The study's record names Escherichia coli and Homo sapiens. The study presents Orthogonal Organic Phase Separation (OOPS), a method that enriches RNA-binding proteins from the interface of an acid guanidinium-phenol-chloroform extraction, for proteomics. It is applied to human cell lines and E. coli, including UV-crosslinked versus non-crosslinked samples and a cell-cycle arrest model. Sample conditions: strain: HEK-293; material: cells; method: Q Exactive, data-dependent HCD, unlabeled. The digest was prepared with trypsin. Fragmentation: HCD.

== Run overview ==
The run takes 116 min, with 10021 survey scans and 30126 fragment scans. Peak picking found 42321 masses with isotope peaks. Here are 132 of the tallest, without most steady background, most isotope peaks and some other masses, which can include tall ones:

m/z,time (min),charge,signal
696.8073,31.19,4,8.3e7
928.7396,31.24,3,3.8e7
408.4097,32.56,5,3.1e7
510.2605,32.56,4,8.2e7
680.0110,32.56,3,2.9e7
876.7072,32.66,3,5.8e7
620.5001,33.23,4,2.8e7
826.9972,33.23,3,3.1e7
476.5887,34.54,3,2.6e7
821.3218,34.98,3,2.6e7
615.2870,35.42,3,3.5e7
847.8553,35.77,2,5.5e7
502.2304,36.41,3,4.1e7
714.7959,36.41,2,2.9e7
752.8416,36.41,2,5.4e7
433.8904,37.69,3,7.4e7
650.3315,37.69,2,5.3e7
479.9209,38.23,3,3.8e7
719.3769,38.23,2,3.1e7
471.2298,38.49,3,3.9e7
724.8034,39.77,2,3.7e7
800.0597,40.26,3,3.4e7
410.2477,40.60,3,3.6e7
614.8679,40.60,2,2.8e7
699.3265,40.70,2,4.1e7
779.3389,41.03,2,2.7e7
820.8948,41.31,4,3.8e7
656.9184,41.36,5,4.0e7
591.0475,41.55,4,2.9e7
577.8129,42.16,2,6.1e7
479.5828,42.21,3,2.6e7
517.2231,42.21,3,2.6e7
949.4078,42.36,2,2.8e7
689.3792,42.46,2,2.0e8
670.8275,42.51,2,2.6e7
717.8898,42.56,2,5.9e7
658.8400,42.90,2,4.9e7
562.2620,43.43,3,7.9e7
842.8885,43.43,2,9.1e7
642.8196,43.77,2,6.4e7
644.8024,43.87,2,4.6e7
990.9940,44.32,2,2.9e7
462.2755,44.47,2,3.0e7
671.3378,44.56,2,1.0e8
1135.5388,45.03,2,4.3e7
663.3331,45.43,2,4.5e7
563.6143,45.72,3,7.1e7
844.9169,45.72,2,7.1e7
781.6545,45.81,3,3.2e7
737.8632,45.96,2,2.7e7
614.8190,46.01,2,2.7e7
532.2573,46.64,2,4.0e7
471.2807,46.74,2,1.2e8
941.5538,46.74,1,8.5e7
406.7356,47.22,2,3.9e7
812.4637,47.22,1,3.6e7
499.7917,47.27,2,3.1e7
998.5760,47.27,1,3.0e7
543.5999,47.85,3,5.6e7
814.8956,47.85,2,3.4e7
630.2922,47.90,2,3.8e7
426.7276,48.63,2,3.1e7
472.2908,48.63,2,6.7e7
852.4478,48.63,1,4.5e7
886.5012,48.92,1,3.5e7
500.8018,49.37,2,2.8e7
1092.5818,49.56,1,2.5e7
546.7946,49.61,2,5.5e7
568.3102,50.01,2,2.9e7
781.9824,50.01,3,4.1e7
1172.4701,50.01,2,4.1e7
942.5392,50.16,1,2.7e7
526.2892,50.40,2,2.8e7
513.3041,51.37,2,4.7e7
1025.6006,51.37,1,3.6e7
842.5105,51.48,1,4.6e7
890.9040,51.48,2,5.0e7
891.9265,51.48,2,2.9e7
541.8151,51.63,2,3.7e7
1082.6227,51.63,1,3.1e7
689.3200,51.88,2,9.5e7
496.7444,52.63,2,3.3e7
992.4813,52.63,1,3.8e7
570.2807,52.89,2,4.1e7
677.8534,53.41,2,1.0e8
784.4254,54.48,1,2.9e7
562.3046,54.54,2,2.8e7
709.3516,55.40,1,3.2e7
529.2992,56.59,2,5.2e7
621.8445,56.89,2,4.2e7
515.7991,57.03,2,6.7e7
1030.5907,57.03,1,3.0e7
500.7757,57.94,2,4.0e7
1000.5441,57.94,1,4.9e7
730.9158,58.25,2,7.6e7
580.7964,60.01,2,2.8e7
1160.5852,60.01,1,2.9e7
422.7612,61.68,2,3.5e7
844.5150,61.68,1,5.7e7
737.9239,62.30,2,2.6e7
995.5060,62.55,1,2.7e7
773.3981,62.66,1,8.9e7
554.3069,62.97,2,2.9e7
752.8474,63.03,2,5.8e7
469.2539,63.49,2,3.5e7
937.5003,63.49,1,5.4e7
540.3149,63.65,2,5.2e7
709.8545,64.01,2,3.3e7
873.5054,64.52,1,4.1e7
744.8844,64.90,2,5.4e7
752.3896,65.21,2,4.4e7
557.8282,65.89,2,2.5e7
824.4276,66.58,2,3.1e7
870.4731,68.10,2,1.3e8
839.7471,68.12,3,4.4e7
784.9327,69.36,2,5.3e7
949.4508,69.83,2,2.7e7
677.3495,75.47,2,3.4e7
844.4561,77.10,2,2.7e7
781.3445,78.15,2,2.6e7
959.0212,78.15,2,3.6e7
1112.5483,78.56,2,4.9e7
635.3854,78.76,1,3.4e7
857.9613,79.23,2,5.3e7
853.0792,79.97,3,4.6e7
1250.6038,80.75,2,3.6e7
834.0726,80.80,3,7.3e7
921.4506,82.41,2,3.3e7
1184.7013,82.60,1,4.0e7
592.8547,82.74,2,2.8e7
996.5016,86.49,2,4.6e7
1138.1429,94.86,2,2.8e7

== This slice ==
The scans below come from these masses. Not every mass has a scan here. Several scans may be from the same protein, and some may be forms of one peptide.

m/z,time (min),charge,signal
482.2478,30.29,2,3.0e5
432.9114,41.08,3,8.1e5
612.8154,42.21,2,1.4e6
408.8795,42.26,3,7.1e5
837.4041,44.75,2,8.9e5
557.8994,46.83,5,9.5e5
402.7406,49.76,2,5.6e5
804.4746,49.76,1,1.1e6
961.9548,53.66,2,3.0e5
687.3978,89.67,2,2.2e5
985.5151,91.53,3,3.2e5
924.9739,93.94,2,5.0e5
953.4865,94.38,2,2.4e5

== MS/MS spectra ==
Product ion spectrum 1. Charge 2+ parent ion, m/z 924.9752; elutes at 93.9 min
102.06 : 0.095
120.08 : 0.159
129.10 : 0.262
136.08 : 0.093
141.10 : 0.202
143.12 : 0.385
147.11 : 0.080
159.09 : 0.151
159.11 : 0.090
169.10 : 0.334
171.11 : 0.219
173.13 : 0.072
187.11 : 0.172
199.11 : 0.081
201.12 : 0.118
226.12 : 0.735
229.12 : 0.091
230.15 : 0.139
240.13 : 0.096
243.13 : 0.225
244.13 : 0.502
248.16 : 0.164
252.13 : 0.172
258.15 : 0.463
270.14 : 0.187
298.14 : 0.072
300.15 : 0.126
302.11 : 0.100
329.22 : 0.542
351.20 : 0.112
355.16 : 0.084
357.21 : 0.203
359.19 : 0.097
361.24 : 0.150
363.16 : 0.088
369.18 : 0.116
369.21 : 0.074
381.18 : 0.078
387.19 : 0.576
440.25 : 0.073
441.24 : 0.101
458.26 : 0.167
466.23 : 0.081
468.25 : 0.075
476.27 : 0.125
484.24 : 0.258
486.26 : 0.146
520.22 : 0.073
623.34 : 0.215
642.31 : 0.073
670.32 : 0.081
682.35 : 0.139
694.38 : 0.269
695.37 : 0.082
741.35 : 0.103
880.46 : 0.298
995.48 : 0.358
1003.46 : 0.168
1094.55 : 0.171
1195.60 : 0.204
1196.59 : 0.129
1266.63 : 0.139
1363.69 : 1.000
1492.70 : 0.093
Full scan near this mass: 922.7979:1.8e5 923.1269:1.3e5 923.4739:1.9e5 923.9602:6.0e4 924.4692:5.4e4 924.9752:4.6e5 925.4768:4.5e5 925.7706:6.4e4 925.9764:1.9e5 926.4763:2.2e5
Identified fragments: 1363.69 (y(12)) | 226.12 (b(3)-H2O) | 387.19 (int(SGLE)) | 329.22 (a(4)) | 244.13 (b(3)) | 258.15 (int(SGL)) | 143.12 (int(GL-CO)) | 995.48 (y(8)) | 169.10 (b(2)-H2O) | 880.46 (y(7)) | 694.38 (y(6)) | 129.10 (y(1)-H2O) | 484.24 (int(PATVD)) | 243.13 (int(LE)) | 171.11 (int(GL)) | 623.34 (y(5)) | 1195.60 (y(10)) | 357.21 (b(4)) | 270.14 (int(PAT)) | 252.13 (int(PAT-H2O)) | 187.11 (b(2)) | 1094.55 (y(9)) | 458.26 (y(4)-H2O) | 248.16 (y(2)) | 120.08 (imm F) | 159.09 (imm W) | 361.24 (y(3)) | 486.26 (b(5)) | 682.35 (y(12)^2) | 1266.63 (y(11)) | 230.15 (y(2)-H2O) | 300.15 (int(GLE)) | 476.27 (y(4)) | 201.12 (int(TV)) | 302.11 (int(DW)) | 240.13 (int(SGL-H2O)) | 102.06 (imm E) | 229.12 (int(DL)) | 159.11 (a(2)) | 670.32 (int(PATVDW)) | 147.11 (y(1)) | 468.25 (b(5)-H2O) | 369.21 (int(PATV)) | 520.22 (int(DWAF)) | 173.13 (int(TV-CO)) | 298.14 (int(EPA))
Match: VSGLEPATVDWAFDLTK
Confidence in the match: very strong, 99%
From: N-alpha-acetyltransferase 40 (NAA40, Q86UY6, Homo sapiens)

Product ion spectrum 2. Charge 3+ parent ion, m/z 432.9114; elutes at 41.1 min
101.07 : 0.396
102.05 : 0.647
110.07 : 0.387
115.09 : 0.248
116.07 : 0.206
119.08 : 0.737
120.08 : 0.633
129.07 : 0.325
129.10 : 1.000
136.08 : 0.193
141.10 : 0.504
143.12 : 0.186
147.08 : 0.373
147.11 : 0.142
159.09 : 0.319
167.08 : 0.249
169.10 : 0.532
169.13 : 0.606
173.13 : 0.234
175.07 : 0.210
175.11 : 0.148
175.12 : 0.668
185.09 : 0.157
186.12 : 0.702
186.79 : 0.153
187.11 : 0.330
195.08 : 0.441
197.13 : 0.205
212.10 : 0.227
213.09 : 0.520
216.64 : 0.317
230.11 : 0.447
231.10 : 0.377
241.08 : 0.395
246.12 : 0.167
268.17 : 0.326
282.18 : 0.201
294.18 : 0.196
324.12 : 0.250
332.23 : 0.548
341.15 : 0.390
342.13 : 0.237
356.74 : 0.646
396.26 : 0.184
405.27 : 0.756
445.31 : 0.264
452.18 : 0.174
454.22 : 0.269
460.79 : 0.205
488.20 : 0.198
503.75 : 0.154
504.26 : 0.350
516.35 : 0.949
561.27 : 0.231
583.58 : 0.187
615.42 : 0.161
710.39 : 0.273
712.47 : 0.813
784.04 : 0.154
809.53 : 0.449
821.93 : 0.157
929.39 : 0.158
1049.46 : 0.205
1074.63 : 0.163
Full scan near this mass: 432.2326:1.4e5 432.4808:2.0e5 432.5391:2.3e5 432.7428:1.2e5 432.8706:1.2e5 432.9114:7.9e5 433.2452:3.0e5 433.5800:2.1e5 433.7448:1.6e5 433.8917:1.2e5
Identified fragments: 129.10 (y(1)-H2O) | 516.35 (y(4)) | 712.47 (y(6)) | 405.27 (y(7)^2) | 102.05 (a(1)) | 356.74 (y(6)^2) | 332.23 (y(2)) | 809.53 (y(7)) | 101.07 (imm Q) | 241.08 (b(2)-H2O) | 231.10 (a(2)) | 268.17 (int(PVA)) | 445.31 (y(3)) | 342.13 (b(3)-H2O) | 460.79 (y(8)-NH3^2) | 488.20 (b(4)) | 294.18 (int(PPV)) | 615.42 (y(5)) | 147.11 (y(1))
Match: EETQPPVALK[+57.0215]K
Confidence in the match: moderate, 80%
Next best: EETQPPVALKK[+57.0215], very weak, 5%
Too few site-determining ions to place the modification firmly.
From: SERPINE1 mRNA-binding protein 1 (SERBP1, Q8NC51, Homo sapiens)

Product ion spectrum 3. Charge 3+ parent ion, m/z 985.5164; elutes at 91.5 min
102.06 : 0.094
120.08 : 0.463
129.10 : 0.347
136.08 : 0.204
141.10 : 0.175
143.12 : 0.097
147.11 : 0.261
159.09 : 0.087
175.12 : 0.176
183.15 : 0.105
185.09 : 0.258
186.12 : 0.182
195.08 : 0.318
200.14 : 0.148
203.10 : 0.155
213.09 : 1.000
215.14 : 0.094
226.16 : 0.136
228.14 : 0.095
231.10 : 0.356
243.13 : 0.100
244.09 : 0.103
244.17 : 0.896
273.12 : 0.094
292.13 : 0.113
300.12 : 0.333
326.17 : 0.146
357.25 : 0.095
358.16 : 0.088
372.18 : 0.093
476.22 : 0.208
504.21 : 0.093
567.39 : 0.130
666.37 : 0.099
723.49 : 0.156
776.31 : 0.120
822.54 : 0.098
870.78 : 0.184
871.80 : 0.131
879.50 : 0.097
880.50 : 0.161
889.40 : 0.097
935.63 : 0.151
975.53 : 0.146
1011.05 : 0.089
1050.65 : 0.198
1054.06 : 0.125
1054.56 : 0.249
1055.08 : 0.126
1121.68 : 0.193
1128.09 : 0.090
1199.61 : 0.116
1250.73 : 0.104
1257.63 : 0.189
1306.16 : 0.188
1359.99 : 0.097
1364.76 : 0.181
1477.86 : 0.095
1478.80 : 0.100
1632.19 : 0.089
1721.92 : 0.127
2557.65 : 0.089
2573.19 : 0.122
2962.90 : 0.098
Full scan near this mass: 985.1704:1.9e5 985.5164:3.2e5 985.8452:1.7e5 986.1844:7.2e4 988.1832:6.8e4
Identified fragments: 213.09 (b(2)-H2O) | 244.17 (y(2)) | 120.08 (imm F) | 231.10 (b(2)) | 129.10 (y(1)-H2O) | 300.12 (int(PDS)) | 147.11 (y(1)) | 1054.56 (y(19)^2) | 1050.65 (y(9)) | 1257.63 (y(23)^2) | 1306.16 (y(24)^2) | 723.49 (y(6)) | 203.10 (a(2)) | 935.63 (y(8)) | 326.17 (b(3)-H2O) | 975.53 (y(17)^2) | 226.16 (y(2)-H2O) | 567.39 (y(5)) | 1721.92 (y(15)) | 292.13 (int(SGF)) | 1250.73 (y(11)) | 244.09 (int(NE)) | 243.13 (int(IE)) | 822.54 (y(7)) | 357.25 (y(3)) | 1477.86 (y(13)) | 215.14 (int(TL)) | 102.06 (a(1)) | 1128.09 (y(20)^2) | 1011.05 (y(18)^2)
Match: ETLPDSGFSAN[+0.9840]IEDINEADLVRPLLPK
Confidence in the match: strong, 90%
From: Protein SON (SON, P18583, Homo sapiens)

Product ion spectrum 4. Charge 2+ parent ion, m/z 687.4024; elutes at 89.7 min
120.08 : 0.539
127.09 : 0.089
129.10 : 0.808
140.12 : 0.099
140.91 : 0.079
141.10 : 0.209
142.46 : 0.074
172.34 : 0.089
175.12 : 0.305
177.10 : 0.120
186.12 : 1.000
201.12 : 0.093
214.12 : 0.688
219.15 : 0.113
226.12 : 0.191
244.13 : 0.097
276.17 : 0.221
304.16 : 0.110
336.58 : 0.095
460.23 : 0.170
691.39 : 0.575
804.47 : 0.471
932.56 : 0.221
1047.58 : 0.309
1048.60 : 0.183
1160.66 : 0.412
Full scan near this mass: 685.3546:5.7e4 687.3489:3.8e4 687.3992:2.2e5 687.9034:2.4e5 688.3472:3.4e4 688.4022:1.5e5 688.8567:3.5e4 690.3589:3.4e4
Identified fragments: 186.12 (a(2)) | 214.12 (b(2)) | 691.39 (y(6)) | 120.08 (imm F) | 804.47 (y(7)) | 1160.66 (y(10)) | 1047.58 (y(9)) | 175.12 (y(1)) | 932.56 (y(8)) | 244.13 (int(DK))
Match: NVIDKLAQFVAR
Confidence in the match: very strong, 99%
From: Calcium homeostasis endoplasmic reticulum protein (CHERP, Q8IWX8, Homo sapiens)

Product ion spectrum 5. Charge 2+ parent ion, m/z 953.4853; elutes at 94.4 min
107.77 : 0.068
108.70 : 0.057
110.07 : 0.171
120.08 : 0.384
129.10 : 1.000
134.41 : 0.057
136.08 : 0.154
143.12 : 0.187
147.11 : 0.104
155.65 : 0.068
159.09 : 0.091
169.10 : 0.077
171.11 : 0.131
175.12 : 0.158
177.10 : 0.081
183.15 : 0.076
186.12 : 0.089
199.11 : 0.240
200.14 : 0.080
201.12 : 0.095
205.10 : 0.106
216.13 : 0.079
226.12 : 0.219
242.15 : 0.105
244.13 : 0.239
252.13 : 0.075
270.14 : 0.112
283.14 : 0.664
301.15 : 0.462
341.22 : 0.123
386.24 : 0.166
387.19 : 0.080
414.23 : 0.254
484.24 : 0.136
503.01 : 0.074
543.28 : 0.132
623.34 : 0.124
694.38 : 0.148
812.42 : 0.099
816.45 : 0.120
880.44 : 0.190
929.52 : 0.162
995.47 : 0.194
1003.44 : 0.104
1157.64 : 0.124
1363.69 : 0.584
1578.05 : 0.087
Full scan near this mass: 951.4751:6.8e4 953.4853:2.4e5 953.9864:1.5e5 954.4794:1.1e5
Relative to scan 1, this peptide measures about 57.02 Da heavier. Shared peaks include scan 1's y(1), y(5), y(6), y(7), y(8) and y(12). Moved by the same mass: that scan's b(2) to 244.13, b(3) to 301.15, b(4) to 414.23, b(5) to 543.28.
Identified fragments: 129.10 (a(1)) | 283.14 (b(3)-H2O) | 1363.69 (y(12)) | 301.15 (b(3)) | 120.08 (imm F) | 414.23 (b(4)) | 244.13 (b(2)) | 226.12 (b(2)-H2O) | 995.47 (y(8)) | 880.44 (y(7)) | 143.12 (int(GL-CO)) | 386.24 (a(4)) | 694.38 (y(6)) | 484.24 (int(PATVD)) | 543.28 (b(5)) | 171.11 (int(GL)) | 623.34 (y(5)) | 270.14 (int(PAT)) | 147.11 (y(1)) | 812.42 (b(8)) | 201.12 (int(TV)) | 159.09 (imm W) | 387.19 (int(SGLE)) | 216.13 (a(2)) | 169.10 (int(PA)) | 252.13 (int(PAT-H2O))
Match: [+57.0215]-VSGLEPATVDWAFDLTK
Confidence in the match: moderate, 75%
From: N-alpha-acetyltransferase 40 (NAA40, Q86UY6, Homo sapiens), if the peptide is right

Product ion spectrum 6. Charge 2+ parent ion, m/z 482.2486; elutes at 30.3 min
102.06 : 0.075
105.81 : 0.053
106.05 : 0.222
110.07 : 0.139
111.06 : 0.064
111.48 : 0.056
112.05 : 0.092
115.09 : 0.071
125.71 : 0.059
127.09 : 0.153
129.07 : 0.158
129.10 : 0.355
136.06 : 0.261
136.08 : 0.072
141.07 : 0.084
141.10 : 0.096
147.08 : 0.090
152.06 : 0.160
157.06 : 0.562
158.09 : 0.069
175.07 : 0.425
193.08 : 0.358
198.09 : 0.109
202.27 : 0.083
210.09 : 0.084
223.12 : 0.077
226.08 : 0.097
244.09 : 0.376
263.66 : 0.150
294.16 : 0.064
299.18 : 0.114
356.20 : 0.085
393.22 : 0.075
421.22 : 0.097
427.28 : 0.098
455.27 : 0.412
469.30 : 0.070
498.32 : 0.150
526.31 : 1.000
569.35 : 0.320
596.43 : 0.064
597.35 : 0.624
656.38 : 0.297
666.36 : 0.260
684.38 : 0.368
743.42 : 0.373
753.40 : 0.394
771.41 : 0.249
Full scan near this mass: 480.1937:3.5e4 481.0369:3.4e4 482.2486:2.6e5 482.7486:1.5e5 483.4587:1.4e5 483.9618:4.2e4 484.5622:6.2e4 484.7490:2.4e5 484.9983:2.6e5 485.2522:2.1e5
Identified fragments: 526.31 (b(5)) | 597.35 (b(6)) | 175.07 (y(2)-H2O) | 455.27 (b(4)) | 753.40 (b(8)-H2O) | 743.42 (a(8)) | 684.38 (b(7)) | 193.08 (y(2)) | 569.35 (a(6)) | 666.36 (b(7)-H2O) | 771.41 (b(8)) | 106.05 (y(1)) | 263.66 (b(5)^2) | 498.32 (a(5)) | 299.18 (b(6)^2) | 427.28 (a(4)) | 356.20 (b(3))
Match: [+57.0215]-RAAVAASSSS
Confidence in the match: moderate, 65%
From: Large ribosomal subunit protein eL37 (RPL37, P61927, Homo sapiens), if the peptide is right

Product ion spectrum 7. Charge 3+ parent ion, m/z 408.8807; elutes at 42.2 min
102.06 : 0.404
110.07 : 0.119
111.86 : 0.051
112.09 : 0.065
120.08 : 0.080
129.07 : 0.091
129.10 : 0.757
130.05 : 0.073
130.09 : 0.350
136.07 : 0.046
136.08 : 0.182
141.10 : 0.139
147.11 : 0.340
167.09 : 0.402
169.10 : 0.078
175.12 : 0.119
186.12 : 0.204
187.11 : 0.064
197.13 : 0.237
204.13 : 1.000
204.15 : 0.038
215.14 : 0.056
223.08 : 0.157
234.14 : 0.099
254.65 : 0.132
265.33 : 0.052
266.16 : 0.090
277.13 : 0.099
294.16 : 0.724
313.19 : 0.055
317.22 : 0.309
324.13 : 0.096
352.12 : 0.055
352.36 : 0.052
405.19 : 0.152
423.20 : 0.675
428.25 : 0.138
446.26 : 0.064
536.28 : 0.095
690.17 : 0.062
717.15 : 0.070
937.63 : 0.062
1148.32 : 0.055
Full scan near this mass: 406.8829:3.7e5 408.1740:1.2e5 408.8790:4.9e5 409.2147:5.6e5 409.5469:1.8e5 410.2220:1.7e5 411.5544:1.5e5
Identified fragments: 204.13 (y(2)) | 129.10 (y(1)-H2O) | 294.16 (b(2)) | 423.20 (b(3)) | 102.06 (imm E) | 130.09 (y(1)-NH3) | 147.11 (y(1)) | 317.22 (y(3)) | 186.12 (y(2)-H2O) | 405.19 (b(3)-H2O) | 428.25 (y(4)-H2O) | 110.07 (imm H) | 324.13 (int(H[+57.0215]E)) | 536.28 (b(4)) | 266.16 (a(2)) | 446.26 (y(4)) | 187.11 (y(2)-NH3)
Match: VH[+57.0215]ELNEEIGK
Confidence in the match: very weak, 35%
Next best: [+57.0215]-VHELNEEIGK, very weak, 35%
Too few site-determining ions to place the modification firmly.
From: Putative RNA-binding protein Luc7-like 2 (LUC7L2, Q9Y383, Homo sapiens) (or a close relative), if the peptide is right

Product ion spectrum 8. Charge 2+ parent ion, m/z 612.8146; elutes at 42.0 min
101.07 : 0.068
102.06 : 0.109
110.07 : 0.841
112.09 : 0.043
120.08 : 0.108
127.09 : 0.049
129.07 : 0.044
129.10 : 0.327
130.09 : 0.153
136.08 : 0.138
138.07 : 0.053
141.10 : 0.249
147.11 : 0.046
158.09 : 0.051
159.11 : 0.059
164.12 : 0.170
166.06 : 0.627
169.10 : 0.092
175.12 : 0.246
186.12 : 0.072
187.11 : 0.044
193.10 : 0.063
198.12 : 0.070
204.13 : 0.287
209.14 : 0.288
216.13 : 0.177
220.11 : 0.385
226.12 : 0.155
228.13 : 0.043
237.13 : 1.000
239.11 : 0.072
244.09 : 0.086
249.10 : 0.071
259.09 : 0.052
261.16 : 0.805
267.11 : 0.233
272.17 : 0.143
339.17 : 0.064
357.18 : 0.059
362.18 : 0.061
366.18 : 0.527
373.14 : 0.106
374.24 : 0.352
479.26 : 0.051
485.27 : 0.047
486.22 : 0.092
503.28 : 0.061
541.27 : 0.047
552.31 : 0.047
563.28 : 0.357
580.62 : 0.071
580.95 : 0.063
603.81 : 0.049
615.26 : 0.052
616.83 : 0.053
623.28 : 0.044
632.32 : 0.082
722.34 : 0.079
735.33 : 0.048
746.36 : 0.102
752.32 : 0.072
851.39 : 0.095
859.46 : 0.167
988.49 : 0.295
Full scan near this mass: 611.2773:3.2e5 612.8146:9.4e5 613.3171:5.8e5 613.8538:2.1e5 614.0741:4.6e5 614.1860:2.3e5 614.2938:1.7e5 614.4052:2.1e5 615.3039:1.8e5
Identified fragments: none made
Match: unassigned

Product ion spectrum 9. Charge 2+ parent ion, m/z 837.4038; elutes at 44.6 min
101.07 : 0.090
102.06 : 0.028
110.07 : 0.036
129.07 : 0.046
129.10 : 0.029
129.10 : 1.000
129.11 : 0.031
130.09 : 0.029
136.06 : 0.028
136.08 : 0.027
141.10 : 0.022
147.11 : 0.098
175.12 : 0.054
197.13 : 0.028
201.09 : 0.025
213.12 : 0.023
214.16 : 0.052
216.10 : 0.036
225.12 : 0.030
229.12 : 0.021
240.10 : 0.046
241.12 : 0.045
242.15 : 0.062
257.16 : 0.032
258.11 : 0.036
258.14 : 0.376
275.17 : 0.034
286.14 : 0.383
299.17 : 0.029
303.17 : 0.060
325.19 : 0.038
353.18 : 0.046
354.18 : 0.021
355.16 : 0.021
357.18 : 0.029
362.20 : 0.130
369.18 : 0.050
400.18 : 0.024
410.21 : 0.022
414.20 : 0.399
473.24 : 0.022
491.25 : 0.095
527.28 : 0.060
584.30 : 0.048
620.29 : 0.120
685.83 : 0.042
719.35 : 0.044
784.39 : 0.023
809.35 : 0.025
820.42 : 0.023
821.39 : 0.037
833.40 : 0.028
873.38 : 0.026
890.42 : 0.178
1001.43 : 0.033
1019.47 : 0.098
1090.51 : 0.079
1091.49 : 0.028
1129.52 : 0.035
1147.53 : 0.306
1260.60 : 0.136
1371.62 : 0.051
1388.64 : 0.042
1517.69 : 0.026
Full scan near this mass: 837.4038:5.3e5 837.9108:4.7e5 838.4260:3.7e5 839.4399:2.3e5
Identified fragments: 129.10 (a(1)) | 414.20 (b(3)) | 286.14 (b(2)) | 258.14 (a(2)) | 1147.53 (y(11)) | 890.42 (y(8)) | 1260.60 (y(12)) | 362.20 (y(3)) | 620.29 (y(5)) | 147.11 (y(1)) | 1019.47 (y(9)) | 491.25 (y(4)) | 101.07 (imm Q) | 1090.51 (y(10)) | 242.15 (int(QL)) | 527.28 (b(4)) | 214.16 (int(QL-CO)) | 584.30 (b(5)) | 240.10 (int(EQ-H2O)) | 129.07 (int(GA)) | 719.35 (y(6)) | 685.83 (y(13)-H2O^2) | 216.10 (int(SQ)) | 258.11 (int(EQ)) | 1129.52 (y(11)-H2O) | 275.17 (y(2)) | 257.16 (y(2)-H2O) | 299.17 (int(QLG)) | 130.09 (y(1)-NH3) | 102.06 (imm E) | 833.40 (y(7)) | 1517.69 (y(14)) | 201.09 (int(AE)) | 400.18 (int(EGNV)) | 784.39 (b(7)) | 473.24 (y(4)-H2O) | 229.12 (int(VE))
Match: [+57.0215]-VEQLGAEGNVEESQK
Confidence in the match: strong, 85%
From: Putative RNA-binding protein Luc7-like 2 (LUC7L2, Q9Y383, Homo sapiens)

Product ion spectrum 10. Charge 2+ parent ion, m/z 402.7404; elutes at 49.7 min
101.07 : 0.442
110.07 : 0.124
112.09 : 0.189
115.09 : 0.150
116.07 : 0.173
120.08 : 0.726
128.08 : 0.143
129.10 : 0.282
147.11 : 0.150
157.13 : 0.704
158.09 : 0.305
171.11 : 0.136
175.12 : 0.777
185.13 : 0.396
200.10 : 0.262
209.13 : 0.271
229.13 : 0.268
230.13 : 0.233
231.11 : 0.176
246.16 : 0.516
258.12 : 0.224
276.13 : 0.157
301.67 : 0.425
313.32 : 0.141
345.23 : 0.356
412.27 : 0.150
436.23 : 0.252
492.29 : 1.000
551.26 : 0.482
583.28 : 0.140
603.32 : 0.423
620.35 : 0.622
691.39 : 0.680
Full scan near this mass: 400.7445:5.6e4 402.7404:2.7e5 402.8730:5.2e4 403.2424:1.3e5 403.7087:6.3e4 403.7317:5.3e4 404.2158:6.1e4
Identified fragments: 492.29 (y(4)) | 175.12 (y(1)) | 120.08 (imm F) | 157.13 (a(2)) | 691.39 (y(6)) | 620.35 (y(5)) | 246.16 (y(2)) | 101.07 (imm Q) | 603.32 (y(5)-NH3) | 185.13 (b(2)) | 345.23 (y(3)) | 158.09 (y(1)-NH3) | 229.13 (y(2)-NH3) | 200.10 (int(AQ)) | 112.09 (imm R-NH3) | 276.13 (int(QF)) | 171.11 (int(VA))
Match: LAQFVAR
Confidence in the match: very strong, 99%
From: Calcium homeostasis endoplasmic reticulum protein (CHERP, Q8IWX8, Homo sapiens)

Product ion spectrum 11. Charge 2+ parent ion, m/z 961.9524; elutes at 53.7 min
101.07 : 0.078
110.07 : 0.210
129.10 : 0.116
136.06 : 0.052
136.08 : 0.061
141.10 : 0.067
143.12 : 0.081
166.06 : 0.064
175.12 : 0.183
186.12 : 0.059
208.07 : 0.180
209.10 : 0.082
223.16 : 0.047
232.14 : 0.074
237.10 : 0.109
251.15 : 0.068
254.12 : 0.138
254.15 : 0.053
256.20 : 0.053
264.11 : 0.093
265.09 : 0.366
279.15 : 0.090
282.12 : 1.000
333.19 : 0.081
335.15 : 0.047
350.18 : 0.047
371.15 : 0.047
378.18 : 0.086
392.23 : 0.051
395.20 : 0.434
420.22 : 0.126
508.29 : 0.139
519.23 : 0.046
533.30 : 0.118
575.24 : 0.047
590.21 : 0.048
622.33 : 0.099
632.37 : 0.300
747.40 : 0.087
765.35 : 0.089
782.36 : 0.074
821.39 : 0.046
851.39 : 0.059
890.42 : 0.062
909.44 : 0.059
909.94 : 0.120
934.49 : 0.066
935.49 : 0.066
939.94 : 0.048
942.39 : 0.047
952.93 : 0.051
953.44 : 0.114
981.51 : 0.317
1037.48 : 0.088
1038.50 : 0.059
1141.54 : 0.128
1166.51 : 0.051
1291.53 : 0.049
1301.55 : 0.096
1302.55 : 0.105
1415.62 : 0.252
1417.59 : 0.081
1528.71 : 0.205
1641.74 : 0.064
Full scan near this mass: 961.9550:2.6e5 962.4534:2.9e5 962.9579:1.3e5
Identified fragments: 282.12 (b(2)) | 395.20 (b(3)) | 981.51 (y(9)) | 632.37 (y(6)) | 1415.62 (y(12)) | 110.07 (imm H) | 1528.71 (y(13)) | 175.12 (y(1)) | 508.29 (b(4)) | 254.12 (a(2)) | 1141.54 (y(10)) | 420.22 (y(4)) | 533.30 (y(5)) | 953.44 (parent-NH3^2) | 1302.55 (y(11)+i) | 622.33 (b(5)) | 1301.55 (y(11)) | 264.11 (b(2)-H2O) | 765.35 (b(6)-NH3) | 747.40 (y(7)) | 333.19 (y(3)) | 782.36 (b(6)) | 251.15 (int(HL)) | 952.93 (parent-H2O^2) | 1291.53 (b(10)) | 223.16 (int(HL-CO)) | 942.39 (b(7)) | 821.39 (y(14)^2)
Match: [+57.0215]-SHLLNC[+57.0215]C[+57.0215]PHDVLSGTR
Confidence in the match: weak, 55%
Next best: SH[+57.0215]LLNC[+57.0215]C[+57.0215]PHDVLSGTR, very weak, 20%
Too few site-determining ions to place the modification firmly.
From: Putative RNA-binding protein Luc7-like 2 (LUC7L2, Q9Y383, Homo sapiens), if the peptide is right

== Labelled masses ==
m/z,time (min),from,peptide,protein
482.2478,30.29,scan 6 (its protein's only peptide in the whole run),[+57.0215]-RAAVAASSSS (uncertain),"RPL37, if the peptide is right (rests on one peptide)"
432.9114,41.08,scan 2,EETQPPVALK[+57.0215]K (site uncertain),SERBP1
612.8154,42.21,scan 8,not assigned,-
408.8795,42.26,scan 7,VH[+57.0215]ELNEEIGK (only a guess),"LUC7L2 (or a close relative), if the peptide is right"
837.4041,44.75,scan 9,[+57.0215]-VEQLGAEGNVEESQK,LUC7L2
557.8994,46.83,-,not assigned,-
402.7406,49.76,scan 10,LAQFVAR,CHERP
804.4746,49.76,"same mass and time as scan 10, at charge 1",LAQFVAR,CHERP
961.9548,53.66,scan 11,[+57.0215]-SHLLNC[+57.0215]C[+57.0215]PHDVLSGTR (uncertain),"LUC7L2, if the peptide is right"
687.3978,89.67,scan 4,NVIDKLAQFVAR,CHERP
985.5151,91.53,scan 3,ETLPDSGFSAN[+0.9840]IEDINEADLVRPLLPK,SON
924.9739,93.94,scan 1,VSGLEPATVDWAFDLTK,NAA40
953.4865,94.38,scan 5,[+57.0215]-VSGLEPATVDWAFDLTK (uncertain),"NAA40, if the peptide is right"

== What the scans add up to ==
- Scans 4 and 10: 2 peptides of Calcium homeostasis endoplasmic reticulum protein (CHERP, Q8IWX8, Homo sapiens). These scans cover residues 14-25 of its 916 residues.